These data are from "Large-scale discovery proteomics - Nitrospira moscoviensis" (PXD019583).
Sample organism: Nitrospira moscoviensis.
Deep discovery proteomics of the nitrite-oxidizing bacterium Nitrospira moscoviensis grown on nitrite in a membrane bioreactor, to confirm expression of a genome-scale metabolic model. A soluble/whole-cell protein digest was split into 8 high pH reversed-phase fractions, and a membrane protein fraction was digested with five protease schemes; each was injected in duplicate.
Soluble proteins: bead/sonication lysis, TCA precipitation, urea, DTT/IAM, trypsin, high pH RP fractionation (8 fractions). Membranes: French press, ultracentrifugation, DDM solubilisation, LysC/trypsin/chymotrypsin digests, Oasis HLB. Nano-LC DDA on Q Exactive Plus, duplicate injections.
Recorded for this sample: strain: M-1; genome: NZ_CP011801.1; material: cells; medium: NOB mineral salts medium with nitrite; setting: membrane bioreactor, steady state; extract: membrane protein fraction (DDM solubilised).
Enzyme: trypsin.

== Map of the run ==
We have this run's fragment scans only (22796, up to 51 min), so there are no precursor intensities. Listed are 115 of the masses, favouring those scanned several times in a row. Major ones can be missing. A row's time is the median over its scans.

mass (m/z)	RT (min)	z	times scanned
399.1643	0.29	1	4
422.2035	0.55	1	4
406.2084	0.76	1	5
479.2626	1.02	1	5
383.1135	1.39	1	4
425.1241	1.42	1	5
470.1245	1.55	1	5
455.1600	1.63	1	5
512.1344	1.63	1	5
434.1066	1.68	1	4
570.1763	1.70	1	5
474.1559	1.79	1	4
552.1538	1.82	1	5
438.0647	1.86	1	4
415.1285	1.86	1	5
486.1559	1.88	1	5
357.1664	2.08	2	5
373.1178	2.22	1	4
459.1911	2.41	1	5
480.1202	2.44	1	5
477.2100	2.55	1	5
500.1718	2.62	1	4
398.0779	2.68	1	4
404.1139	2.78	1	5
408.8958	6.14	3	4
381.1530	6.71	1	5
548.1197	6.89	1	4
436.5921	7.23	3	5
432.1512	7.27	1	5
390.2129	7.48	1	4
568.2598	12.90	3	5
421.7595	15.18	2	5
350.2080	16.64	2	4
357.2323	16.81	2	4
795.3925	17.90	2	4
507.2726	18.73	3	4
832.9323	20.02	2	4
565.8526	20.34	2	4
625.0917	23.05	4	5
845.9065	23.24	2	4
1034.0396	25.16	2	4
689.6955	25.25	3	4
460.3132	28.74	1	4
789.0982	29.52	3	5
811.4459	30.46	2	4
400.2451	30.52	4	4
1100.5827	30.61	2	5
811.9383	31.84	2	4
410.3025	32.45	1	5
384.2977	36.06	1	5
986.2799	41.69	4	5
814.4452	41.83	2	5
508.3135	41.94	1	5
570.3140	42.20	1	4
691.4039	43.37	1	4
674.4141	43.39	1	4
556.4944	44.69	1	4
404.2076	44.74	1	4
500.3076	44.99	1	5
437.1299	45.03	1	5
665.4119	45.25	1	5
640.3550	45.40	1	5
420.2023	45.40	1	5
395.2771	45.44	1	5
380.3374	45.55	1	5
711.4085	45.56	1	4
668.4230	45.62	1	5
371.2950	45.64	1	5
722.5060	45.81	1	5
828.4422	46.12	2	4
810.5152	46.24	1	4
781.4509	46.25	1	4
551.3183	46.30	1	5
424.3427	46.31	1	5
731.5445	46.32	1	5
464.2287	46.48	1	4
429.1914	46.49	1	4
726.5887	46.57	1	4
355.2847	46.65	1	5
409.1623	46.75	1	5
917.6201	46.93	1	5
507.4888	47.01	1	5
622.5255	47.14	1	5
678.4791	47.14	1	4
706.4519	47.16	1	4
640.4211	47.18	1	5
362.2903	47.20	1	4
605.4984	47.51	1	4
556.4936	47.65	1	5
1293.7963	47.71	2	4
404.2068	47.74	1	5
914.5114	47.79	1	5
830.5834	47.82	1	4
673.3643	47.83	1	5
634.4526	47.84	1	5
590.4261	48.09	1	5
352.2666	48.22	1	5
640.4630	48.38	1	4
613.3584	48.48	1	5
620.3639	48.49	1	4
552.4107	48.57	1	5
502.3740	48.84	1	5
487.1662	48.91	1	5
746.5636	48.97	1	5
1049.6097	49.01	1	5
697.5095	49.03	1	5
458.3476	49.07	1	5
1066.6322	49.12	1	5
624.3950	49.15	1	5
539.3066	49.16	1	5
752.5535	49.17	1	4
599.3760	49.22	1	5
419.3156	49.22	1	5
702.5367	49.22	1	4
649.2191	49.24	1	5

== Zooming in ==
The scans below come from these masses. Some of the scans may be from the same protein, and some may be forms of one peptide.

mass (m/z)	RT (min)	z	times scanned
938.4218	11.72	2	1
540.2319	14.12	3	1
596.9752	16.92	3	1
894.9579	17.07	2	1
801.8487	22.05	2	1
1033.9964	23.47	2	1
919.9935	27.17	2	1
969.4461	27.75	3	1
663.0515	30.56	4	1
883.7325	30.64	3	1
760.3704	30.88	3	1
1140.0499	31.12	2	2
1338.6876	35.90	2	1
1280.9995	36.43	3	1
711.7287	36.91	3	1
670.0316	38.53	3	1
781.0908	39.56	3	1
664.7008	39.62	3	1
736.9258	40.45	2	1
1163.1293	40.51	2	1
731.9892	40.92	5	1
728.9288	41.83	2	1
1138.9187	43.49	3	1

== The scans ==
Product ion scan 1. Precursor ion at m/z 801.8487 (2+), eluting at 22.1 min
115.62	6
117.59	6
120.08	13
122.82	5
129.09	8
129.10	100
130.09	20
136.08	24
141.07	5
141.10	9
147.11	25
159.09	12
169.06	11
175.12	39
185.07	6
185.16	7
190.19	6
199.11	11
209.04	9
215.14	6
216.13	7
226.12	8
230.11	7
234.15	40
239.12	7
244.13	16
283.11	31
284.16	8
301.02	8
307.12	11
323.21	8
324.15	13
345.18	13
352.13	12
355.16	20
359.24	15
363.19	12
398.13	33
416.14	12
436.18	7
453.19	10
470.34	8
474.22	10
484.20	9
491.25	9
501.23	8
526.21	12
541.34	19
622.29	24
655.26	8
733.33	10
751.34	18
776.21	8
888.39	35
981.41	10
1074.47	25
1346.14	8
Ion assignments:
| m/z | ion |
|---|---|
| 129.10 | y1-H2O |
| 130.09 | y1-NH3 |
| 147.11 | y1 |
| 159.09 | imm W |
| 169.06 | b2-H2O |
| 216.13 | y2-H2O |
| 234.15 | y2 |
| 283.11 | b3-H2O |
| 324.15 | int(WH) |
| 345.18 | y3-H2O |
| 363.19 | y3 |
| 398.13 | b4-H2O |
| 416.14 | b4 |
| 436.18 | y7-NH3^2+ |
| 453.19 | int(WHE) |
| 474.22 | y4-NH3 |
| 491.25 | y4 |
| 526.21 | int(HEMQ) |
| 622.29 | y5 |
| 733.33 | y6-H2O |
| 751.34 | y6 |
| 888.39 | y7 |
| 981.41 | b8 |
| 1074.47 | y8 |
Leading candidate: EGNDLWHEMQESK
Confidence in the match: near certain
Source protein: ATP synthase subunit beta (atpD, A0A0K2G7Z8)

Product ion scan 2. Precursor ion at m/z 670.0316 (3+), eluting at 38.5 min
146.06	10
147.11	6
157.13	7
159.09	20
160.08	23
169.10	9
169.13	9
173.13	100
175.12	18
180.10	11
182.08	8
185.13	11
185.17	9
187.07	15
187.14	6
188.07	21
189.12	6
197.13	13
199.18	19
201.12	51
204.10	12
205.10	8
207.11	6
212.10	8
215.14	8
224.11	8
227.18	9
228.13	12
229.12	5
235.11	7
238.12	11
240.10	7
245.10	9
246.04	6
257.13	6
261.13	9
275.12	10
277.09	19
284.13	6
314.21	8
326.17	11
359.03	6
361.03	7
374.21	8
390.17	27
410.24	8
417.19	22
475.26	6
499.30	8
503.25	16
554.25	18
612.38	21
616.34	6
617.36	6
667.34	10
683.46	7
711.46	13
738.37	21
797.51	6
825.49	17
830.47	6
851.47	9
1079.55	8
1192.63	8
Ion assignments:
| m/z | ion |
|---|---|
| 173.13 | a2 |
| 201.12 | b2 |
| 205.10 | y2-H2O |
| 314.21 | b3 |
| 374.21 | int(IIM(ox)) |
| 390.17 | int(IM(ox)E) |
| 417.19 | y4 |
| 503.25 | int(IIM(ox)E) |
| 554.25 | y5 |
| 667.34 | y6 |
| 738.37 | y7 |
| 851.47 | y8 |
| 1079.55 | y10 |
| 1192.63 | y11 |
Leading candidate: TVIIM(ox)ELINNIALHHGGF
Confidence in the match: near certain
Source protein: ATP synthase subunit beta (atpD, A0A0K2G7Z8)

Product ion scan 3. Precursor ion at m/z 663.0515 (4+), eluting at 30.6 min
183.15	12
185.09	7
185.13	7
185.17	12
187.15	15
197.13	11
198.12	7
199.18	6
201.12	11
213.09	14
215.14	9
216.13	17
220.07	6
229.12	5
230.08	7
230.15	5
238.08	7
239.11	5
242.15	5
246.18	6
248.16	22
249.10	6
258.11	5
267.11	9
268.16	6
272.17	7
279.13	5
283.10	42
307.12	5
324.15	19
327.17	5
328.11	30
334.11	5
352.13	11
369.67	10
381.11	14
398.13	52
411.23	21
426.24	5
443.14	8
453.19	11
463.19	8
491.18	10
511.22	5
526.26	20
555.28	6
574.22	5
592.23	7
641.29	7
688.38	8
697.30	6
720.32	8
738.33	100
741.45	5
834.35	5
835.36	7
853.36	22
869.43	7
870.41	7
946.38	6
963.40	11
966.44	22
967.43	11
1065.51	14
Ion assignments:
| m/z | ion |
|---|---|
| 185.09 | int(DP-CO) |
| 198.12 | int(SK-H2O) |
| 201.12 | int(DL-CO) |
| 213.09 | int(DP) |
| 216.13 | int(SK) |
| 229.12 | int(DL) |
| 230.08 | int(ND) |
| 230.15 | y2-H2O |
| 239.11 | int(HE-CO) |
| 248.16 | y2 |
| 258.11 | int(QE) |
| 267.11 | int(HE) |
| 283.10 | b3-H2O |
| 324.15 | int(WH) |
| 328.11 | int(DPD) |
| 369.67 | y6^2+ |
| 398.13 | b4-H2O |
| 411.23 | y3 |
| 443.14 | int(DPDD) |
| 453.19 | int(WHE) |
| 491.18 | int(PDDY) |
| 511.22 | b5-H2O |
| 526.26 | y4 |
| 592.23 | int(PDDYT) |
| 641.29 | y5 |
| 697.30 | b6-H2O |
| 720.32 | y6-H2O |
| 738.33 | y6 |
| 834.35 | b7-H2O |
| 853.36 | y7 |
| 963.40 | b8-H2O |
| 966.44 | y8 |
| 1065.51 | y9 |
Leading candidate: EGNDLWHEMQESKVIDPDDYTK
Confidence in the match: very likely
Source protein: ATP synthase subunit beta (atpD, A0A0K2G7Z8)

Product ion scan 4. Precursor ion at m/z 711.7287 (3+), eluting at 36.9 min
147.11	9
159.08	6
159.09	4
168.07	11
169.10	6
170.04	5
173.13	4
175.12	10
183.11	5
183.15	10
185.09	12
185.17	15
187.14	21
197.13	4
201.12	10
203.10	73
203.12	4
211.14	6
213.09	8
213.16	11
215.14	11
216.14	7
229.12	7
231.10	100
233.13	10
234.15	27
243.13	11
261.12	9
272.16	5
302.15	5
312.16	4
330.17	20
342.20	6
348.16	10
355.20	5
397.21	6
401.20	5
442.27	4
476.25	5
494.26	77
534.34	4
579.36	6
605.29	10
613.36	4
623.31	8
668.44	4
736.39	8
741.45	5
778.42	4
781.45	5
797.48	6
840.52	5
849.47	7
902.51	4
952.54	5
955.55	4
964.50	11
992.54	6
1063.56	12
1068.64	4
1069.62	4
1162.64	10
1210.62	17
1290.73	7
Ion assignments:
| m/z | ion |
|---|---|
| 147.11 | y1 |
| 159.08 | int(TG) |
| 185.17 | int(VL-CO) |
| 201.12 | int(EV-CO) |
| 203.10 | a2 |
| 213.09 | b2-H2O |
| 213.16 | int(VL) |
| 215.14 | int(LE-CO) |
| 216.14 | y2-H2O |
| 229.12 | int(EV) |
| 231.10 | b2 |
| 233.13 | int(PY-CO) |
| 234.15 | y2 |
| 243.13 | int(LE) |
| 261.12 | int(PY) |
| 272.16 | int(TGI) |
| 312.16 | y5^2+ |
| 330.17 | b3 |
| 342.20 | int(EVL) |
| 348.16 | int(PYS) |
| 397.21 | y3 |
| 401.20 | int(LETG) |
| 476.25 | y4-H2O |
| 494.26 | y4 |
| 605.29 | y5-H2O |
| 623.31 | y5 |
| 736.39 | y6 |
| 781.45 | y14^2+ |
| 849.47 | y7 |
| 902.51 | y16^2+ |
| 964.50 | y8 |
| 1063.56 | y9 |
| 1162.64 | y10 |
| 1290.73 | y11 |
Leading candidate: TEVLETGIKVVDLLEPYSK
Confidence in the match: near certain
Source protein: ATP synthase subunit beta (atpD, A0A0K2G7Z8)

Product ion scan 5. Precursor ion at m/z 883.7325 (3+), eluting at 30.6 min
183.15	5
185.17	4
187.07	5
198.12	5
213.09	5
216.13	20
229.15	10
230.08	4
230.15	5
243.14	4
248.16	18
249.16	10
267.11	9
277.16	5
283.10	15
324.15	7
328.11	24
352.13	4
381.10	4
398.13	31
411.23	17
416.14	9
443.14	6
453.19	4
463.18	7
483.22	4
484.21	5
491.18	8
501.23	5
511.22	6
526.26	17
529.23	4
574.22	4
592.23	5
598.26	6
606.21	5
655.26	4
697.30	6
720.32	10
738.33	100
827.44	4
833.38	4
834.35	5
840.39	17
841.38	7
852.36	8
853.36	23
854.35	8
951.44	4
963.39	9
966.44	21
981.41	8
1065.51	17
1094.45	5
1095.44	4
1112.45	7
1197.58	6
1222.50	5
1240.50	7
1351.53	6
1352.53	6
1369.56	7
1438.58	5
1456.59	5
The same neutral mass as scan 3, at another charge and at about the same time. Recurring here: that scan's y2, y3, y4, y6, y7, y8 and y9.
Ion assignments:
| m/z | ion |
|---|---|
| 187.07 | b2 |
| 198.12 | int(SK-H2O) |
| 213.09 | int(DP) |
| 216.13 | int(SK) |
| 230.08 | int(ND) |
| 230.15 | y2-H2O |
| 248.16 | y2 |
| 267.11 | int(HE) |
| 283.10 | b3-H2O |
| 324.15 | int(WH) |
| 328.11 | int(DPD) |
| 398.13 | b4-H2O |
| 411.23 | y3 |
| 416.14 | b4 |
| 443.14 | int(DPDD) |
| 453.19 | int(WHE) |
| 491.18 | int(PDDY) |
| 501.23 | a5 |
| 511.22 | b5-H2O |
| 526.26 | y4 |
| 529.23 | b5 |
| 592.23 | int(PDDYT) |
| 697.30 | b6-H2O |
| 720.32 | y6-H2O |
| 738.33 | y6 |
| 834.35 | b7-H2O |
| 852.36 | b7 |
| 853.36 | y7 |
| 963.39 | b8-H2O |
| 966.44 | y8 |
| 981.41 | b8 |
| 1065.51 | y9 |
| 1112.45 | b9 |
| 1222.50 | b10-H2O |
| 1240.50 | b10 |
| 1351.53 | b11-H2O |
| 1352.53 | b11-NH3 |
| 1369.56 | b11 |
| 1438.58 | b12-H2O |
| 1456.59 | b12 |
Leading candidate: EGNDLWHEMQESKVIDPDDYTK
Confidence in the match: near certain
Source protein: ATP synthase subunit beta (atpD, A0A0K2G7Z8)

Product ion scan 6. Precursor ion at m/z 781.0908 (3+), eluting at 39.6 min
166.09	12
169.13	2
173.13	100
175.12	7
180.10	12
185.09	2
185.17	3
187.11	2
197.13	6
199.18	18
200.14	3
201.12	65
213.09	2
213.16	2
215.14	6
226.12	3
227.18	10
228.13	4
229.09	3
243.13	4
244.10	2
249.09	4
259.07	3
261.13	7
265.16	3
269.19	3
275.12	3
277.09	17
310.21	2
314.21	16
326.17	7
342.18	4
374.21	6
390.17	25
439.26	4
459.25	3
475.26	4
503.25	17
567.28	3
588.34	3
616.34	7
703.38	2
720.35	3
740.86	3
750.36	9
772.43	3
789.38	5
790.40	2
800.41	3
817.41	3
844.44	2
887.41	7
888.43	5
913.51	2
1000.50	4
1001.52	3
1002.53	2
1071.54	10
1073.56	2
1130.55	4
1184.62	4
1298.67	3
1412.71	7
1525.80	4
Against scan 2, the neutral mass is about 333.18 Da heavier. The peaks in common include that scan's b2 and b3. Moved by the same mass: scan 2's y4 to 750.36 (y7 here), y5 to 887.41 (y8 here), y6 to 1000.50 (y9 here), y7 to 1071.54 (y10 here), y8 to 1184.62 (y11 here).
Ion assignments:
| m/z | ion |
|---|---|
| 166.09 | y1 |
| 173.13 | a2 |
| 185.17 | int(VI-CO) |
| 187.11 | int(SV) |
| 199.18 | int(II-CO) |
| 200.14 | int(IN-CO) |
| 201.12 | b2 |
| 213.16 | int(VI) |
| 215.14 | int(EL-CO) |
| 227.18 | int(II) |
| 228.13 | int(IN) |
| 229.09 | int(NN) |
| 243.13 | int(EL) |
| 249.09 | int(M(ox)E-CO) |
| 259.07 | int(M(ox)E-H2O) |
| 261.13 | int(IM(ox)) |
| 265.16 | y2 |
| 275.12 | int(HH) |
| 277.09 | int(M(ox)E) |
| 314.21 | b3 |
| 342.18 | int(INN) |
| 374.21 | int(IIM(ox)) |
| 390.17 | int(IM(ox)E) |
| 459.25 | int(ALHH) |
| 503.25 | int(IIM(ox)E) |
| 703.38 | b6 |
| 750.36 | y7 |
| 887.41 | y8 |
| 1000.50 | y9 |
| 1071.54 | y10 |
| 1184.62 | y11 |
| 1298.67 | y12 |
| 1412.71 | y13 |
| 1525.80 | y14 |
Leading candidate: TVIIM(ox)ELINNIALHHGGFSVF
Confidence in the match: near certain
Source protein: ATP synthase subunit beta (atpD, A0A0K2G7Z8)

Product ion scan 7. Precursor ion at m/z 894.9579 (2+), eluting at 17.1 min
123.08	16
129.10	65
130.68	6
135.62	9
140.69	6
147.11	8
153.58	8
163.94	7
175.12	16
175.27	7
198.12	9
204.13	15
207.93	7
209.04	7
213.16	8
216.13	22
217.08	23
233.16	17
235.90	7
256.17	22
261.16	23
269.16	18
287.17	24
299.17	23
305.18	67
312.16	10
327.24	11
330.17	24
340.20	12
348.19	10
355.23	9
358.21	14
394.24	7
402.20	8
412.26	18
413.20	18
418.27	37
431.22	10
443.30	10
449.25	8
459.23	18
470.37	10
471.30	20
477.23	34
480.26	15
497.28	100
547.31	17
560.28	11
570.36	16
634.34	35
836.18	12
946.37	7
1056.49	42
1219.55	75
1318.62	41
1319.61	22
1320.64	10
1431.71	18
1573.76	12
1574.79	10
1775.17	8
Ion assignments:
| m/z | ion |
|---|---|
| 175.12 | y1 |
| 198.12 | b2-H2O |
| 216.13 | b2 |
| 256.17 | int(AAL) |
| 269.16 | b3-H2O |
| 287.17 | b3 |
| 340.20 | b4-H2O |
| 355.23 | int(AALV) |
| 358.21 | b4 |
| 443.30 | a5 |
| 471.30 | b5 |
| 480.26 | y5-NH3 |
| 497.28 | y5 |
| 570.36 | b6 |
| 1056.49 | y10 |
| 1219.55 | y11 |
| 1318.62 | y12 |
| 1431.71 | y13 |
Leading candidate: SKAALVYGQMNEPPGAR
Confidence in the match: near certain
Source protein: ATP synthase subunit beta (atpD, A0A0K2G7Z8)

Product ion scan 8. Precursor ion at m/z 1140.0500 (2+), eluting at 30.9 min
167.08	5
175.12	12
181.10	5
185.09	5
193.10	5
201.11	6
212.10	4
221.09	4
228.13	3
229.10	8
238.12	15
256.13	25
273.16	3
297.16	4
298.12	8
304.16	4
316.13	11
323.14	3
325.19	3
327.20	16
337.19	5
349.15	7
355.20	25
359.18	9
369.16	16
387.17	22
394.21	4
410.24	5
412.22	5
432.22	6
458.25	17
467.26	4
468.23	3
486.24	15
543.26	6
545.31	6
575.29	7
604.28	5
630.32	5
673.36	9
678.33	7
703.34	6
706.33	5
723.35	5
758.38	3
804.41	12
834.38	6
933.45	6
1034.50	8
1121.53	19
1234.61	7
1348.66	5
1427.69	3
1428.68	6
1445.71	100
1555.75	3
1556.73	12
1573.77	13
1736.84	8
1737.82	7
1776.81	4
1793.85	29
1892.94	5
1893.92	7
Ion assignments:
| m/z | ion |
|---|---|
| 167.08 | int(PS-H2O) |
| 175.12 | y1 |
| 185.09 | int(PS) |
| 193.10 | int(GY-CO) |
| 201.11 | a2 |
| 212.10 | int(PN) |
| 221.09 | int(GY) |
| 228.13 | int(NL) |
| 229.10 | b2 |
| 238.12 | int(PSA-H2O) |
| 256.13 | int(PSA) |
| 298.12 | b3-H2O |
| 304.16 | y2 |
| 316.13 | b3 |
| 325.19 | int(PNL) |
| 349.15 | int(GYQ) |
| 355.20 | int(PSAV) |
| 359.18 | a4 |
| 369.16 | b4-H2O |
| 387.17 | b4 |
| 412.22 | int(PNLS) |
| 432.22 | y3 |
| 458.25 | a5 |
| 468.23 | b5-H2O |
| 486.24 | b5 |
| 543.26 | b6 |
| 545.31 | y4 |
| 575.29 | int(PSAVGY) |
| 673.36 | y6 |
| 678.33 | a7 |
| 706.33 | b7 |
| 723.35 | y13^2+ |
| 804.41 | y7 |
| 834.38 | b8 |
| 933.45 | y8 |
| 1034.50 | y9 |
| 1121.53 | y10 |
| 1234.61 | y11 |
| 1348.66 | y12 |
| 1427.69 | y13-H2O |
| 1428.68 | y13-NH3 |
| 1445.71 | y13 |
| 1555.75 | y14-H2O |
| 1556.73 | y14-NH3 |
| 1573.77 | y14 |
| 1736.84 | y15 |
| 1776.81 | y16-NH3 |
| 1793.85 | y16 |
| 1892.94 | y17 |
| 1893.92 | y17 isotope |
Leading candidate: MPSAVGYQPNLSTEMGALQER
Confidence in the match: near certain
Source protein: ATP synthase subunit beta (atpD, A0A0K2G7Z8)

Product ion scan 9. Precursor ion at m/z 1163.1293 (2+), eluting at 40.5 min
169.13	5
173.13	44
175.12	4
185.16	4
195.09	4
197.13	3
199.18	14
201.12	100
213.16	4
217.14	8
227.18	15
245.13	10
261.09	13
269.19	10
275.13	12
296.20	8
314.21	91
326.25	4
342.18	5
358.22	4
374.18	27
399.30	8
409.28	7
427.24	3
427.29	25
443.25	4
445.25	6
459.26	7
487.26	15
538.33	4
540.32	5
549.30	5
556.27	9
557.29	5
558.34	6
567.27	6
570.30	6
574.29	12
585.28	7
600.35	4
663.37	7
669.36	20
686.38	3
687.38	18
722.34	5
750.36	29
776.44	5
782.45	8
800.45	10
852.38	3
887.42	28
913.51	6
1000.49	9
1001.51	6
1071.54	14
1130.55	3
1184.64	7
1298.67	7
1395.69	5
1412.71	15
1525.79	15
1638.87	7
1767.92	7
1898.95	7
Compared with scan 6, this peptide measures about 16.01 Da lighter. Recurring here: scan 6's b3, y7, y8, y9, y10, y12, y13 and y14. Moved by the same mass: scan 6's b6 to 687.38.
Ion assignments:
| m/z | ion |
|---|---|
| 173.13 | a2 |
| 185.16 | int(VI-CO) |
| 195.09 | int(HG) |
| 199.18 | int(II-CO) |
| 201.12 | b2 |
| 213.16 | int(VI) |
| 217.14 | int(IM-CO) |
| 227.18 | int(II) |
| 245.13 | int(IM) |
| 261.09 | int(ME) |
| 275.13 | int(HH) |
| 296.20 | b3-H2O |
| 314.21 | b3 |
| 326.25 | int(VII) |
| 342.18 | int(INN) |
| 358.22 | int(IIM) |
| 374.18 | int(IME) |
| 399.30 | a4 |
| 409.28 | b4-H2O |
| 427.29 | b4 |
| 487.26 | int(IIME) |
| 540.32 | b5-H2O |
| 556.27 | y5 |
| 669.36 | b6-H2O |
| 687.38 | b6 |
| 750.36 | y7 |
| 782.45 | b7-H2O |
| 887.42 | y8 |
| 1000.49 | y9 |
| 1071.54 | y10 |
| 1298.67 | y12 |
| 1395.69 | y13-NH3 |
| 1412.71 | y13 |
| 1525.79 | y14 |
| 1638.87 | y15 |
| 1767.92 | y16 |
| 1898.95 | y17 |
Leading candidate: TVIIMELINNIALHHGGFSVF
Confidence in the match: near certain
Source protein: ATP synthase subunit beta (atpD, A0A0K2G7Z8)

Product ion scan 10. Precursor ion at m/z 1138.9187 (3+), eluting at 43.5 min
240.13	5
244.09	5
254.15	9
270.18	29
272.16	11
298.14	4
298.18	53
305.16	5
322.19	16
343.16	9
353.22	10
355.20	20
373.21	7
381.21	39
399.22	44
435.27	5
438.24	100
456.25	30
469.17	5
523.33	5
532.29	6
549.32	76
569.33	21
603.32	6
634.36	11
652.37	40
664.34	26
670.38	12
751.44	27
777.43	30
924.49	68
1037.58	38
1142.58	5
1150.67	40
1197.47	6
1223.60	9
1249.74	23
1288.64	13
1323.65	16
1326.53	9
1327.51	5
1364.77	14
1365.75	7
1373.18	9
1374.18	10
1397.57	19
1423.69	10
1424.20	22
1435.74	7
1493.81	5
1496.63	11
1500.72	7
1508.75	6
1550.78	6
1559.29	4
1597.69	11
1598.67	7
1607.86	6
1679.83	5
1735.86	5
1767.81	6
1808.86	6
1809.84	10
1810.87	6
Ion assignments:
| m/z | ion |
|---|---|
| 244.09 | int(EN) |
| 254.15 | int(GLT-H2O) |
| 270.18 | a3 |
| 272.16 | int(GLT) |
| 298.18 | b3 |
| 305.16 | y2-NH3 |
| 322.19 | y2 |
| 343.16 | int(QDV) |
| 373.21 | int(TGLT) |
| 381.21 | b4-H2O |
| 399.22 | b4 |
| 435.27 | y3 |
| 438.24 | b5-H2O |
| 456.25 | b5 |
| 532.29 | y4-NH3 |
| 549.32 | y4 |
| 569.33 | b6 |
| 652.37 | b7-H2O |
| 664.34 | y5 |
| 670.38 | b7 |
| 751.44 | b8-H2O |
| 777.43 | y6 |
| 924.49 | y7 |
| 1037.58 | y8 |
| 1150.67 | y9 |
| 1223.60 | y19^2+ |
| 1249.74 | y10 |
| 1323.65 | y21^2+ |
| 1364.77 | y11 |
| 1373.18 | y22^2+ |
| 1423.69 | y23^2+ |
| 1424.20 | y23^2+ isotope |
| 1435.74 | b13 |
| 1508.75 | y25^2+ |
| 1550.78 | b14 |
| 1559.29 | y26^2+ |
| 1679.83 | b15 |
| 1808.86 | b16 |
Leading candidate: (fo)-VGLTGLTVAEYFRDEENQDVLLFIDNIFR
Confidence in the match: very likely
Source protein: ATP synthase subunit beta (atpD, A0A0K2G7Z8)

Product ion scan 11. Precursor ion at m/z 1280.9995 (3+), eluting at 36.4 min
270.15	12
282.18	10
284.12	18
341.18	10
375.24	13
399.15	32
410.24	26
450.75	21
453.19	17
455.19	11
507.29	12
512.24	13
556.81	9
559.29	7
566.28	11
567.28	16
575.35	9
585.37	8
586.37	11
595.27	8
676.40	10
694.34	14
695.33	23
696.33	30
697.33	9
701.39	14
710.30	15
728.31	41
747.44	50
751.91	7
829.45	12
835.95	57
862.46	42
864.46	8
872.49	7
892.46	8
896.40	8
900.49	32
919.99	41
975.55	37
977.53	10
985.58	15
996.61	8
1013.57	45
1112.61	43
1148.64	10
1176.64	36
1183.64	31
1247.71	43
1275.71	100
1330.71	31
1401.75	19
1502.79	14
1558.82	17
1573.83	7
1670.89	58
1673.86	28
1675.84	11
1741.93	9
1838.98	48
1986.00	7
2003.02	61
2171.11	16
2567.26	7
Ion assignments:
| m/z | ion |
|---|---|
| 270.15 | int(PAT) |
| 284.12 | int(PAD) |
| 341.18 | int(APAT) |
| 375.24 | y3 |
| 399.15 | int(PADD) |
| 450.75 | b9^2+ |
| 507.29 | b10^2+ |
| 512.24 | int(PADDL) |
| 556.81 | y10^2+ |
| 559.29 | int(PATAFA) |
| 575.35 | y5 |
| 676.40 | y6 |
| 701.39 | b7 |
| 747.44 | y7 |
| 751.91 | y14^2+ |
| 829.45 | b8 |
| 835.95 | y16^2+ |
| 862.46 | y8 |
| 872.49 | a9 |
| 900.49 | b9 |
| 919.99 | y18^2+ |
| 975.55 | y9 |
| 985.58 | a10 |
| 1013.57 | b10 |
| 1112.61 | y10 |
| 1148.64 | a11 |
| 1176.64 | b11 |
| 1183.64 | y11 |
| 1247.71 | a12 |
| 1275.71 | b12 |
| 1330.71 | y12 |
| 1401.75 | y13 |
| 1502.79 | y14 |
| 1558.82 | b15 |
| 1573.83 | y15 |
| 1670.89 | y16 |
| 1673.86 | b16 |
| 1675.84 | b33-NH3^2+ |
| 1741.93 | y17 |
| 1838.98 | y18 |
| 1986.00 | b19-NH3 |
| 2003.02 | b19 |
| 2171.11 | b21 |
Leading candidate: RGSITSVQAIYVPADDLTDPAPATAFAHLDATTVLSR
Confidence in the match: near certain
Source protein: ATP synthase subunit beta (atpD, A0A0K2G7Z8)

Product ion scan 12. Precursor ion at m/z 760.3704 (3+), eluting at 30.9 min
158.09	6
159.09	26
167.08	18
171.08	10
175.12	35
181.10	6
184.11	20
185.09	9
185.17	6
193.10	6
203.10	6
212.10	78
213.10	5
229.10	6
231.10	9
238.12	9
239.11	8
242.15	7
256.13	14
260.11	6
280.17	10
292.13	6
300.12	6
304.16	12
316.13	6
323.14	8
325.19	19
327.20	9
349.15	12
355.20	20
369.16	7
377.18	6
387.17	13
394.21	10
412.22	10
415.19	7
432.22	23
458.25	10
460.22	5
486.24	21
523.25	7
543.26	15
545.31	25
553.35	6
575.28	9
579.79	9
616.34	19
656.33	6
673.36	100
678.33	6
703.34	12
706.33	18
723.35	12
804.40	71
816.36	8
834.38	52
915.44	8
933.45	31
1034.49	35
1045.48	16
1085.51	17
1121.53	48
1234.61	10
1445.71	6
The same neutral mass as scan 8, at another charge and at about the same time. The peaks in common include that scan's y6, y7, y8, y9, y10, y11, y13 and y13^2+.
Ion assignments:
| m/z | ion |
|---|---|
| 158.09 | y1-NH3 |
| 167.08 | int(PS-H2O) |
| 175.12 | y1 |
| 184.11 | int(PN-CO) |
| 185.09 | int(PS) |
| 203.10 | int(TE-CO) |
| 212.10 | int(PN) |
| 213.10 | int(PN) isotope |
| 229.10 | b2 |
| 231.10 | int(TE) |
| 238.12 | int(PSA-H2O) |
| 242.15 | int(LQ) |
| 256.13 | int(PSA) |
| 260.11 | int(MGA) |
| 292.13 | int(YQ) |
| 304.16 | y2 |
| 316.13 | b3 |
| 325.19 | int(PNL) |
| 349.15 | int(GYQ) |
| 355.20 | int(PSAV) |
| 369.16 | b4-H2O |
| 387.17 | b4 |
| 412.22 | int(PNLS) |
| 415.19 | y3-NH3 |
| 432.22 | y3 |
| 458.25 | a5 |
| 486.24 | b5 |
| 543.26 | b6 |
| 545.31 | y4 |
| 575.28 | int(PSAVGY) |
| 616.34 | y5 |
| 656.33 | y6-NH3 |
| 673.36 | y6 |
| 678.33 | a7 |
| 706.33 | b7 |
| 723.35 | y13^2+ |
| 804.40 | y7 |
| 834.38 | b8 |
| 915.44 | y8-H2O |
| 933.45 | y8 |
| 1034.49 | y9 |
| 1045.48 | b10 |
| 1121.53 | y10 |
| 1234.61 | y11 |
| 1445.71 | y13 |
Leading candidate: MPSAVGYQPNLSTEMGALQER
Confidence in the match: near certain
Source protein: ATP synthase subunit beta (atpD, A0A0K2G7Z8)

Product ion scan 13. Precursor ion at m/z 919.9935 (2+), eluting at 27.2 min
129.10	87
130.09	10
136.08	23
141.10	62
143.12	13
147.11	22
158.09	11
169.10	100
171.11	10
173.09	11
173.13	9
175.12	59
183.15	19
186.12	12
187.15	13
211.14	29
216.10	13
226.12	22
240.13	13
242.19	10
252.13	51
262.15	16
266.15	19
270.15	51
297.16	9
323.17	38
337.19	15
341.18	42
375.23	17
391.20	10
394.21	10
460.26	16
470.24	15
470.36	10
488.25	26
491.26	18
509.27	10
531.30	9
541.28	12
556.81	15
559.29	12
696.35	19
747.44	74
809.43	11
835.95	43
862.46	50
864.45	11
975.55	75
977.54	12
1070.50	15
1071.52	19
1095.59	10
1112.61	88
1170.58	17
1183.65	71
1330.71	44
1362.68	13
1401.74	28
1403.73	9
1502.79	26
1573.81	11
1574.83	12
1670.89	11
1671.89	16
Against scan 11, the neutral mass is about 2002.00 Da lighter. Recurring here: scan 11's y10, y10^2+, y11, y12, y13, y14, y16 and y16^2+.
Ion assignments:
| m/z | ion |
|---|---|
| 141.10 | a2 |
| 158.09 | y1-NH3 |
| 169.10 | b2 |
| 173.09 | int(AT) |
| 175.12 | y1 |
| 240.13 | int(APA) |
| 252.13 | int(PAT-H2O) |
| 262.15 | y2 |
| 266.15 | b3 |
| 270.15 | int(PAT) |
| 337.19 | b4 |
| 341.18 | int(APAT) |
| 375.23 | y3 |
| 391.20 | int(ATAF) |
| 488.25 | int(PATAF) |
| 491.26 | b6-H2O |
| 509.27 | b6 |
| 556.81 | y10^2+ |
| 559.29 | int(PATAFA) |
| 747.44 | y7 |
| 835.95 | y16^2+ |
| 862.46 | y8 |
| 975.55 | y9 |
| 1095.59 | y10-NH3 |
| 1112.61 | y10 |
| 1183.65 | y11 |
| 1330.71 | y12 |
| 1401.74 | y13 |
| 1502.79 | y14 |
| 1670.89 | y16 |
| 1671.89 | y16 isotope |
Leading candidate: PAPATAFAHLDATTVLSR
Confidence in the match: near certain
Source protein: ATP synthase subunit beta (atpD, A0A0K2G7Z8)

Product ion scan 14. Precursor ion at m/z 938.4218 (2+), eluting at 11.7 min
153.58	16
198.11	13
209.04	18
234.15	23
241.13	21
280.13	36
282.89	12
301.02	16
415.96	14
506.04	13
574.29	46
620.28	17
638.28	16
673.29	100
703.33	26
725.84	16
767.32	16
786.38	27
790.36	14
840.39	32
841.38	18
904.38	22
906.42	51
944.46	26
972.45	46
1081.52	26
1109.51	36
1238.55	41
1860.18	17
Ion assignments:
| m/z | ion |
|---|---|
| 234.15 | y2 |
| 241.13 | b2-NH3 |
| 574.29 | y5-CH4SO |
| 638.28 | y5 |
| 673.29 | b6 |
| 703.33 | y6-CH4SO |
| 767.32 | y6 |
| 786.38 | b7 |
| 904.38 | y7 |
| 906.42 | precursor-CH4SO^2+ |
| 972.45 | b8 |
| 1081.52 | a9 |
| 1109.51 | b9 |
| 1238.55 | b10 |
Leading candidate: TREGNDLWHEM(ox)QESK
Confidence in the match: very likely
Source protein: ATP synthase subunit beta (atpD, A0A0K2G7Z8)

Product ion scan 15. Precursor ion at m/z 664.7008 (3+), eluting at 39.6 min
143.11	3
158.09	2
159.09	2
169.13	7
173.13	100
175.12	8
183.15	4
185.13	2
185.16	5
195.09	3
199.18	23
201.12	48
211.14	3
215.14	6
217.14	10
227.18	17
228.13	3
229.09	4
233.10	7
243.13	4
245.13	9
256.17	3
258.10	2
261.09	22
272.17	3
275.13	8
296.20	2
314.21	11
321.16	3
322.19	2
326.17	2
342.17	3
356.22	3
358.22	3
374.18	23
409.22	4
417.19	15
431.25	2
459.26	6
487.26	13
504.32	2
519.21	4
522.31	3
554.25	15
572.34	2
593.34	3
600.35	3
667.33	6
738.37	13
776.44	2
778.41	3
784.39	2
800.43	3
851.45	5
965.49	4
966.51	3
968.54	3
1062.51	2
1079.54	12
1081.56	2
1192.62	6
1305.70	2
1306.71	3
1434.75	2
Compared with scan 2, this peptide measures about 15.99 Da lighter. Shared peaks include that scan's b3, y4, y5, y6, y7, y8, y10 and y11.
Ion assignments:
| m/z | ion |
|---|---|
| 173.13 | a2 |
| 185.13 | int(IA) |
| 195.09 | int(HG) |
| 199.18 | int(II-CO) |
| 201.12 | b2 |
| 215.14 | int(EL-CO) |
| 217.14 | int(IM-CO) |
| 227.18 | int(II) |
| 228.13 | int(IN) |
| 229.09 | int(NN) |
| 233.10 | int(ME-CO) |
| 243.13 | int(EL) |
| 245.13 | int(IM) |
| 261.09 | int(ME) |
| 275.13 | int(HH) |
| 296.20 | b3-H2O |
| 314.21 | b3 |
| 322.19 | int(ALH) |
| 356.22 | int(ELI) |
| 358.22 | int(IIM) |
| 374.18 | int(IME) |
| 417.19 | y4 |
| 487.26 | int(IIME) |
| 554.25 | y5 |
| 667.33 | y6 |
| 738.37 | y7 |
| 851.45 | y8 |
| 965.49 | y9 |
| 1062.51 | y10-NH3 |
| 1079.54 | y10 |
| 1192.62 | y11 |
| 1305.70 | y12 |
| 1306.71 | y12 isotope |
| 1434.75 | y13 |
Leading candidate: TVIIMELINNIALHHGGF
Confidence in the match: near certain
Source protein: ATP synthase subunit beta (atpD, A0A0K2G7Z8)

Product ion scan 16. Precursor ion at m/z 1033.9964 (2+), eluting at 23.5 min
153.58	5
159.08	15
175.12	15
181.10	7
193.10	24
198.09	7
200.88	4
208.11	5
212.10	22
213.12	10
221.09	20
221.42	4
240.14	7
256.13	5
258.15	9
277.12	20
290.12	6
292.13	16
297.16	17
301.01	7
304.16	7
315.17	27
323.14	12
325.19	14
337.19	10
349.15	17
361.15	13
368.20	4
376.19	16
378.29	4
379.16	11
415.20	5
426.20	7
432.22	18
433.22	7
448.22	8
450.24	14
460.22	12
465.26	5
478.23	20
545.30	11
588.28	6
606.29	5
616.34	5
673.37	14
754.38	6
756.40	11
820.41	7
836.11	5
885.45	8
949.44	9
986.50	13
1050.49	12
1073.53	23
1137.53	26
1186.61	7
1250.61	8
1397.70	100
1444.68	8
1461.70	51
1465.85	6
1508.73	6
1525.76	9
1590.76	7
Relative to scan 8, this peptide measures about 212.11 Da lighter. The peaks in common include scan 8's y1, y2, y3, y4 and y6.
Ion assignments:
| m/z | ion |
|---|---|
| 159.08 | b2 |
| 175.12 | y1 |
| 240.14 | b3-H2O |
| 258.15 | b3 |
| 297.16 | b4-H2O |
| 304.16 | y2 |
| 315.17 | b4 |
| 325.19 | int(PNL) |
| 349.15 | int(GYQ) |
| 415.20 | y3-NH3 |
| 432.22 | y3 |
| 448.22 | int(VGYQ) |
| 450.24 | a5 |
| 460.22 | b5-H2O |
| 478.23 | b5 |
| 545.30 | y4 |
| 588.28 | b6-H2O |
| 606.29 | b6 |
| 616.34 | y5 |
| 673.37 | y6 |
| 756.40 | y7-CH4SO |
| 820.41 | y7 |
| 885.45 | y8-CH4SO |
| 949.44 | y8 |
| 986.50 | y9-CH4SO |
| 1050.49 | y9 |
| 1073.53 | y10-CH4SO |
| 1137.53 | y10 |
| 1186.61 | y11-CH4SO |
| 1250.61 | y11 |
| 1397.70 | y13-CH4SO |
| 1444.68 | y13-NH3 |
| 1461.70 | y13 |
| 1525.76 | y14-CH4SO |
Leading candidate: SAVGYQPNLSTEM(ox)GALQER
Confidence in the match: near certain
Source protein: ATP synthase subunit beta (atpD, A0A0K2G7Z8)

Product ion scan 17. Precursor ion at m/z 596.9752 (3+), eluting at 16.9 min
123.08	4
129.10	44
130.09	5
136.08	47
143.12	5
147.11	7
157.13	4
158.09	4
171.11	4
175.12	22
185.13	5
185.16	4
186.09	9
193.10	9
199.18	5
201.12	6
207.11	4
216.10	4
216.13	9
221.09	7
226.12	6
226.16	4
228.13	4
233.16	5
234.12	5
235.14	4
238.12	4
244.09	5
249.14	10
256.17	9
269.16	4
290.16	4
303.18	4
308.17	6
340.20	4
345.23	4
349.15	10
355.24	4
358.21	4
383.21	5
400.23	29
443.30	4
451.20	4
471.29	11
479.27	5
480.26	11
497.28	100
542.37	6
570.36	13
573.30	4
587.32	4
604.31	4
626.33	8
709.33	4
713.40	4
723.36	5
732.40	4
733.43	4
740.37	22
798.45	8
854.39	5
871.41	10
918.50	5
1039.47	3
The same neutral mass as scan 7, at another charge and at about the same time. Recurring here: that scan's b2, b4, b5, b6, y1 and y5.
Ion assignments:
| m/z | ion |
|---|---|
| 136.08 | imm Y |
| 157.13 | int(AL-CO) |
| 158.09 | y1-NH3 |
| 175.12 | y1 |
| 185.13 | int(AL) |
| 186.09 | int(GQ) |
| 193.10 | int(YG-CO) |
| 216.10 | int(NE-CO) |
| 216.13 | b2 |
| 221.09 | int(YG) |
| 226.12 | int(PGA) |
| 244.09 | int(NE) |
| 249.14 | y5^2+ |
| 256.17 | int(AAL) |
| 269.16 | b3-H2O |
| 303.18 | y3 |
| 340.20 | b4-H2O |
| 349.15 | int(YGQ) |
| 355.24 | int(AALV) |
| 358.21 | b4 |
| 383.21 | y4-NH3 |
| 400.23 | y4 |
| 443.30 | a5 |
| 471.29 | b5 |
| 480.26 | y5-NH3 |
| 497.28 | y5 |
| 542.37 | a6 |
| 570.36 | b6 |
| 626.33 | y6 |
| 733.43 | b7 |
| 740.37 | y7 |
| 854.39 | y8-NH3 |
| 871.41 | y8 |
| 918.50 | b9 |
| 1039.47 | y10-NH3 |
Leading candidate: SKAALVYGQMNEPPGAR
Confidence in the match: near certain
Source protein: ATP synthase subunit beta (atpD, A0A0K2G7Z8)

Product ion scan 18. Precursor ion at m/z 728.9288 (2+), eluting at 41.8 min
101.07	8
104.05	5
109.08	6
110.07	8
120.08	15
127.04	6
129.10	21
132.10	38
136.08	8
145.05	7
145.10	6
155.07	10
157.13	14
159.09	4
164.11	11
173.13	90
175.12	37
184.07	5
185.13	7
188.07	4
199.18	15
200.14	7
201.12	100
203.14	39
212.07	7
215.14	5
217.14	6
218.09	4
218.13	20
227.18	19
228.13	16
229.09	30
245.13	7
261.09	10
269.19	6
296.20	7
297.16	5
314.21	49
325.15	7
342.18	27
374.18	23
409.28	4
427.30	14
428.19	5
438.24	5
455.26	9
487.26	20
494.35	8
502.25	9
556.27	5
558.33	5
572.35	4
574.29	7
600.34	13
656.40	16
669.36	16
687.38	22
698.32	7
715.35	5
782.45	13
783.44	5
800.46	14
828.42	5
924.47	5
Against scan 15, the neutral mass is about 535.24 Da lighter. Recurring here: that scan's b2 and b3. Shifted by that mass: scan 15's y7 to 203.14 (y2 here).
Ion assignments:
| m/z | ion |
|---|---|
| 104.05 | imm M |
| 132.10 | y1 |
| 173.13 | a2 |
| 185.13 | y2-H2O |
| 199.18 | int(II-CO) |
| 200.14 | int(IN-CO) |
| 201.12 | b2 |
| 203.14 | y2 |
| 217.14 | int(IM-CO) |
| 227.18 | int(II) |
| 228.13 | int(IN) |
| 229.09 | int(NN) |
| 245.13 | int(IM) |
| 261.09 | int(ME) |
| 296.20 | b3-H2O |
| 314.21 | b3 |
| 342.18 | int(INN) |
| 374.18 | int(IME) |
| 409.28 | b4-H2O |
| 427.30 | b4 |
| 455.26 | int(LINN) |
| 487.26 | int(IIME) |
| 558.33 | b5 |
| 669.36 | b6-H2O |
| 687.38 | b6 |
| 782.45 | b7-H2O |
| 800.46 | b7 |
Leading candidate: TVIIMELINNIAL
Confidence in the match: near certain
Source protein: ATP synthase subunit beta (atpD, A0A0K2G7Z8)

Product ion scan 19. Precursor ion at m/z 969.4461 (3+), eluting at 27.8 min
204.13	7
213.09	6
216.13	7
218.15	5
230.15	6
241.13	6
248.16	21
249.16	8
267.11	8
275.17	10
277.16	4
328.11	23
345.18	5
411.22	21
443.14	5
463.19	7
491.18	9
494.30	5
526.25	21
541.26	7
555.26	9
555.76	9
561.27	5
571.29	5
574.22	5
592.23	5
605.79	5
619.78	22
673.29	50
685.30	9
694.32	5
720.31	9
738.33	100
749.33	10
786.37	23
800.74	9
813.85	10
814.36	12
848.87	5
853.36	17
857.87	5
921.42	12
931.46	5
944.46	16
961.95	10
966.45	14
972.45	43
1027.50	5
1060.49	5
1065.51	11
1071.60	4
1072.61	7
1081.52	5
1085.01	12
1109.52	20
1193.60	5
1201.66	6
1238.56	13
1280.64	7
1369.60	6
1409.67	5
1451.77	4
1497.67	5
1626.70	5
Compared with scan 3, the neutral mass is about 257.14 Da heavier. The peaks in common include scan 3's y2, y3, y4, y6, y7, y8 and y9.
Ion assignments:
| m/z | ion |
|---|---|
| 213.09 | int(DP) |
| 216.13 | int(SK) |
| 230.15 | y2-H2O |
| 241.13 | b2-NH3 |
| 248.16 | y2 |
| 267.11 | int(HE) |
| 328.11 | int(DPD) |
| 345.18 | int(ESK) |
| 411.22 | y3 |
| 443.14 | int(DPDD) |
| 491.18 | int(PDDY) |
| 526.25 | y4 |
| 555.26 | b9^2+ |
| 555.76 | b9^2+ isotope |
| 592.23 | int(PDDYT) |
| 619.78 | b10^2+ |
| 673.29 | b6 |
| 685.30 | b11^2+ |
| 720.31 | y6-H2O |
| 738.33 | y6 |
| 749.33 | b12^2+ |
| 786.37 | b7 |
| 813.85 | b13^2+ |
| 814.36 | b13^2+ isotope |
| 853.36 | y7 |
| 921.42 | b15^2+ |
| 944.46 | a8 |
| 961.95 | b16-H2O^2+ |
| 966.45 | y8 |
| 972.45 | b8 |
| 1027.50 | b17^2+ |
| 1065.51 | y9 |
| 1081.52 | a9 |
| 1085.01 | b18^2+ |
| 1109.52 | b9 |
| 1193.60 | y10 |
| 1238.56 | b10 |
| 1280.64 | y11 |
| 1369.60 | b11 |
| 1409.67 | y12 |
| 1497.67 | b12 |
| 1626.70 | b13 |
Leading candidate: TREGNDLWHEMQESKVIDPDDYTK
Confidence in the match: near certain
Source protein: ATP synthase subunit beta (atpD, A0A0K2G7Z8)

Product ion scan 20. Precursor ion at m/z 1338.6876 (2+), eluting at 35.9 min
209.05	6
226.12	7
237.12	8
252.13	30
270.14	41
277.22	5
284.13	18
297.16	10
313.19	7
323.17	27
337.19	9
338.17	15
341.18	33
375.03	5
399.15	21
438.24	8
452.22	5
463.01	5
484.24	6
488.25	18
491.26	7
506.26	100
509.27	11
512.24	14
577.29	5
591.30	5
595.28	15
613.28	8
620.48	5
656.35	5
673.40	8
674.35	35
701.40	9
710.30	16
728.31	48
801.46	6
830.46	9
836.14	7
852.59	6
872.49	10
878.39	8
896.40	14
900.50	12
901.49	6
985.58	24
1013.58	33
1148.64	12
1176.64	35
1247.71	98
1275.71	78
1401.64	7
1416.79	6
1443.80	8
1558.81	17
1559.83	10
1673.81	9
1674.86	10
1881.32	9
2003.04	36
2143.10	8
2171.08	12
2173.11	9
Compared with scan 11, this peptide measures about 1164.62 Da lighter. Shared peaks include that scan's b7, b9, b10, b11, b12, b15, b19 and b21. Shifted by that mass: scan 11's y14 to 338.17 (y3 here), y18 to 674.35 (y7 here).
Ion assignments:
| m/z | ion |
|---|---|
| 237.12 | y2 |
| 252.13 | int(PAT-H2O) |
| 270.14 | int(PAT) |
| 284.13 | int(PAD) |
| 313.19 | int(QAI) |
| 337.19 | int(PAPA) |
| 338.17 | y3 |
| 341.18 | int(APAT) |
| 399.15 | int(PADD) |
| 488.25 | y5-H2O |
| 506.26 | y5 |
| 509.27 | int(PAPATA) |
| 512.24 | int(PADDL) |
| 577.29 | y6 |
| 613.28 | int(PADDLT) |
| 656.35 | y7-H2O |
| 673.40 | a7 |
| 674.35 | y7 |
| 701.40 | b7 |
| 872.49 | a9 |
| 900.50 | b9 |
| 985.58 | a10 |
| 1013.58 | b10 |
| 1148.64 | a11 |
| 1176.64 | b11 |
| 1247.71 | a12 |
| 1275.71 | b12 |
| 1401.64 | y14 |
| 1443.80 | b14 |
| 1558.81 | b15 |
| 2003.04 | b19 |
| 2143.10 | a21 |
| 2171.08 | b21 |
Leading candidate: RGSITSVQAIYVPADDLTDPAPATAF
Confidence in the match: very likely
Source protein: ATP synthase subunit beta (atpD, A0A0K2G7Z8)

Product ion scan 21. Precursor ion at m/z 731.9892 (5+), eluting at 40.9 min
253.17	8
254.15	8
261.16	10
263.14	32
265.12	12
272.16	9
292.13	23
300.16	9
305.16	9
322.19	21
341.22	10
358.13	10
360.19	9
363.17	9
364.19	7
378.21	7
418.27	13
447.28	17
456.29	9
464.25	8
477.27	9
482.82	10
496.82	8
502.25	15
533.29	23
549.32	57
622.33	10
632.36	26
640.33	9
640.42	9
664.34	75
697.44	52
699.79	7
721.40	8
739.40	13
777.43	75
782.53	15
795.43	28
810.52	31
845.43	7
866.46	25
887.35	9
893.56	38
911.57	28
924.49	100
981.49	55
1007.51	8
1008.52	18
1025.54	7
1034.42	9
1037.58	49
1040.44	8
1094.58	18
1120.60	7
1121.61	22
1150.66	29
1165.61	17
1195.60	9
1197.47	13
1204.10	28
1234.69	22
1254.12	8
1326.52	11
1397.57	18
Compared with scan 10, this peptide measures about 241.18 Da heavier. The peaks in common include that scan's y2, y4, y5, y6, y7, y8 and y9. Shifted by that mass: scan 10's b5 to 697.44 (b7 here), b6 to 810.52 (b8 here), b7 to 911.57 (b9 here).
Ion assignments:
| m/z | ion |
|---|---|
| 253.17 | b2-NH3 |
| 254.15 | int(GLT-H2O) |
| 261.16 | int(LF) |
| 272.16 | int(GLT) |
| 300.16 | int(VAE) |
| 305.16 | y2-NH3 |
| 322.19 | y2 |
| 358.13 | int(NQD) |
| 447.28 | b9-H2O^2+ |
| 456.29 | b9^2+ |
| 496.82 | b10-H2O^2+ |
| 549.32 | y4 |
| 640.42 | b6 |
| 664.34 | y5 |
| 697.44 | b7 |
| 777.43 | y6 |
| 782.53 | a8 |
| 795.43 | y13-NH3^2+ |
| 810.52 | b8 |
| 893.56 | b9-H2O |
| 911.57 | b9 |
| 924.49 | y7 |
| 981.49 | y16-H2O^2+ |
| 1025.54 | b18^2+ |
| 1037.58 | y8 |
| 1150.66 | y9 |
| 1204.10 | b21^2+ |
Leading candidate: LRVGLTGLTVAEYFRDEENQDVLLFIDNIFR
Confidence in the match: very likely
Source protein: ATP synthase subunit beta (atpD, A0A0K2G7Z8)

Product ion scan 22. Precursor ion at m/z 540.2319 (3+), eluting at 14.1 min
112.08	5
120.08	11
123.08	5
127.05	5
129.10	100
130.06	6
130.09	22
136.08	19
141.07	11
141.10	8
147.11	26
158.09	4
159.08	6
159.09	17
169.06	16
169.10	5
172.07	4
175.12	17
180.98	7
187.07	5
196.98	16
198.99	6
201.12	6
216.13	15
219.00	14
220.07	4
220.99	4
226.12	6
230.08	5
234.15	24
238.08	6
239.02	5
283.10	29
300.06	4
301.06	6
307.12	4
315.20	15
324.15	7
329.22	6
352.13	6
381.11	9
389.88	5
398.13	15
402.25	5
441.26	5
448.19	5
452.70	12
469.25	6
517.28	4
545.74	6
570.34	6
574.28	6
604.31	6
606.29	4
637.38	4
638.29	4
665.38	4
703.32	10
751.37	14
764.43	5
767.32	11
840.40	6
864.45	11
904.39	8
Against scan 1, the neutral mass is about 15.99 Da heavier. Shared peaks include that scan's y1 and y2. Shifted by that mass: scan 1's y5 to 638.29, y6 to 767.32, y7 to 904.39.
Ion assignments:
| m/z | ion |
|---|---|
| 129.10 | y1-H2O |
| 130.09 | y1-NH3 |
| 147.11 | y1 |
| 159.08 | a2 |
| 159.09 | imm W |
| 169.06 | b2-H2O |
| 187.07 | b2 |
| 216.13 | y2-H2O |
| 234.15 | y2 |
| 283.10 | b3-H2O |
| 398.13 | b4-H2O |
| 452.70 | y7^2+ |
| 545.74 | y8^2+ |
| 574.28 | y5-CH4SO |
| 638.29 | y5 |
| 767.32 | y6 |
| 904.39 | y7 |
Leading candidate: EGNDLWHEM(ox)QESK
Confidence in the match: near certain
Source protein: ATP synthase subunit beta (atpD, A0A0K2G7Z8)

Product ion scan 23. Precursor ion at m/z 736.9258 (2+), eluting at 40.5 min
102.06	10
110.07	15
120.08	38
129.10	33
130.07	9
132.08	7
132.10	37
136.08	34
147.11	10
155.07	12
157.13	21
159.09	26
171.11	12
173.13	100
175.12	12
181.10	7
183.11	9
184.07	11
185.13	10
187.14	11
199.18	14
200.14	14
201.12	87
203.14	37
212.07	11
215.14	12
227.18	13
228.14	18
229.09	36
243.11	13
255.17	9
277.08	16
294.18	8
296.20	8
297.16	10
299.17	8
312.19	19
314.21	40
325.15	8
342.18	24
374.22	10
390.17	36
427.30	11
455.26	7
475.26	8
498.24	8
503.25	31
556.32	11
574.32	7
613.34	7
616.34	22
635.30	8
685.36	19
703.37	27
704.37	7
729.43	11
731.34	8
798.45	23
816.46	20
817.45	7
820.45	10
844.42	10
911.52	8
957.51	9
Against scan 18, the neutral mass is about 15.99 Da heavier. Shared peaks include that scan's b2, b3, b4, y1 and y2. Moved by the same mass: that scan's b5 to 574.32, b6 to 703.37, b7 to 816.46.
Ion assignments:
| m/z | ion |
|---|---|
| 102.06 | imm E |
| 132.10 | y1 |
| 173.13 | a2 |
| 183.11 | b2-H2O |
| 185.13 | y2-H2O |
| 201.12 | b2 |
| 203.14 | y2 |
| 296.20 | b3-H2O |
| 299.17 | int(NIA) |
| 314.21 | b3 |
| 342.18 | int(INN) |
| 374.22 | int(IIM(ox)) |
| 390.17 | int(IM(ox)E) |
| 427.30 | b4 |
| 455.26 | int(LINN) |
| 503.25 | int(IIM(ox)E) |
| 556.32 | b5-H2O |
| 574.32 | b5 |
| 685.36 | b6-H2O |
| 703.37 | b6 |
| 798.45 | b7-H2O |
| 816.46 | b7 |
| 911.52 | b8-H2O |
Leading candidate: TVIIM(ox)ELINNIAL
Confidence in the match: near certain
Source protein: ATP synthase subunit beta (atpD, A0A0K2G7Z8)

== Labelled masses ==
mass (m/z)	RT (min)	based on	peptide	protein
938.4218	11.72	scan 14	TREGNDLWHEM(ox)QESK	atpD
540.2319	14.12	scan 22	EGNDLWHEM(ox)QESK	atpD
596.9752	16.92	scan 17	SKAALVYGQMNEPPGAR	atpD
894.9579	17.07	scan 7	SKAALVYGQMNEPPGAR	atpD
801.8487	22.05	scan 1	EGNDLWHEMQESK	atpD
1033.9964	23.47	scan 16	SAVGYQPNLSTEM(ox)GALQER	atpD
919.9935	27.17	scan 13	PAPATAFAHLDATTVLSR	atpD
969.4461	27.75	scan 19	TREGNDLWHEMQESKVIDPDDYTK	atpD
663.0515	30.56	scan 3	EGNDLWHEMQESKVIDPDDYTK	atpD
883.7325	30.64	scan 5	EGNDLWHEMQESKVIDPDDYTK	atpD
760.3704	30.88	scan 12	MPSAVGYQPNLSTEMGALQER	atpD
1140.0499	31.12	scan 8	MPSAVGYQPNLSTEMGALQER	atpD
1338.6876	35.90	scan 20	RGSITSVQAIYVPADDLTDPAPATAF	atpD
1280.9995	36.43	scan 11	RGSITSVQAIYVPADDLTDPAPATAFAHLDATTVLSR	atpD
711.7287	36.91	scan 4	TEVLETGIKVVDLLEPYSK	atpD
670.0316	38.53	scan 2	TVIIM(ox)ELINNIALHHGGF	atpD
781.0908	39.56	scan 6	TVIIM(ox)ELINNIALHHGGFSVF	atpD
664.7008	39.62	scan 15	TVIIMELINNIALHHGGF	atpD
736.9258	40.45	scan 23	TVIIM(ox)ELINNIAL	atpD
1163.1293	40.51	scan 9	TVIIMELINNIALHHGGFSVF	atpD
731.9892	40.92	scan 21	LRVGLTGLTVAEYFRDEENQDVLLFIDNIFR	atpD
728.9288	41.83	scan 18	TVIIMELINNIAL	atpD
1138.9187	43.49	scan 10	(fo)-VGLTGLTVAEYFRDEENQDVLLFIDNIFR	atpD

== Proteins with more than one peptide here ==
- Scans 1, 2, 3, 4, 5, 6, 7, 8, 9, 10, 11, 12, 13, 14, 15, 16, 17, 18, 19, 20, 21, 22 and 23: 16 peptides of ATP synthase subunit beta (atpD, A0A0K2G7Z8). These scans cover residues 132-150, 165-185, 192-263, 278-298 and 304-340 of its 480 residues.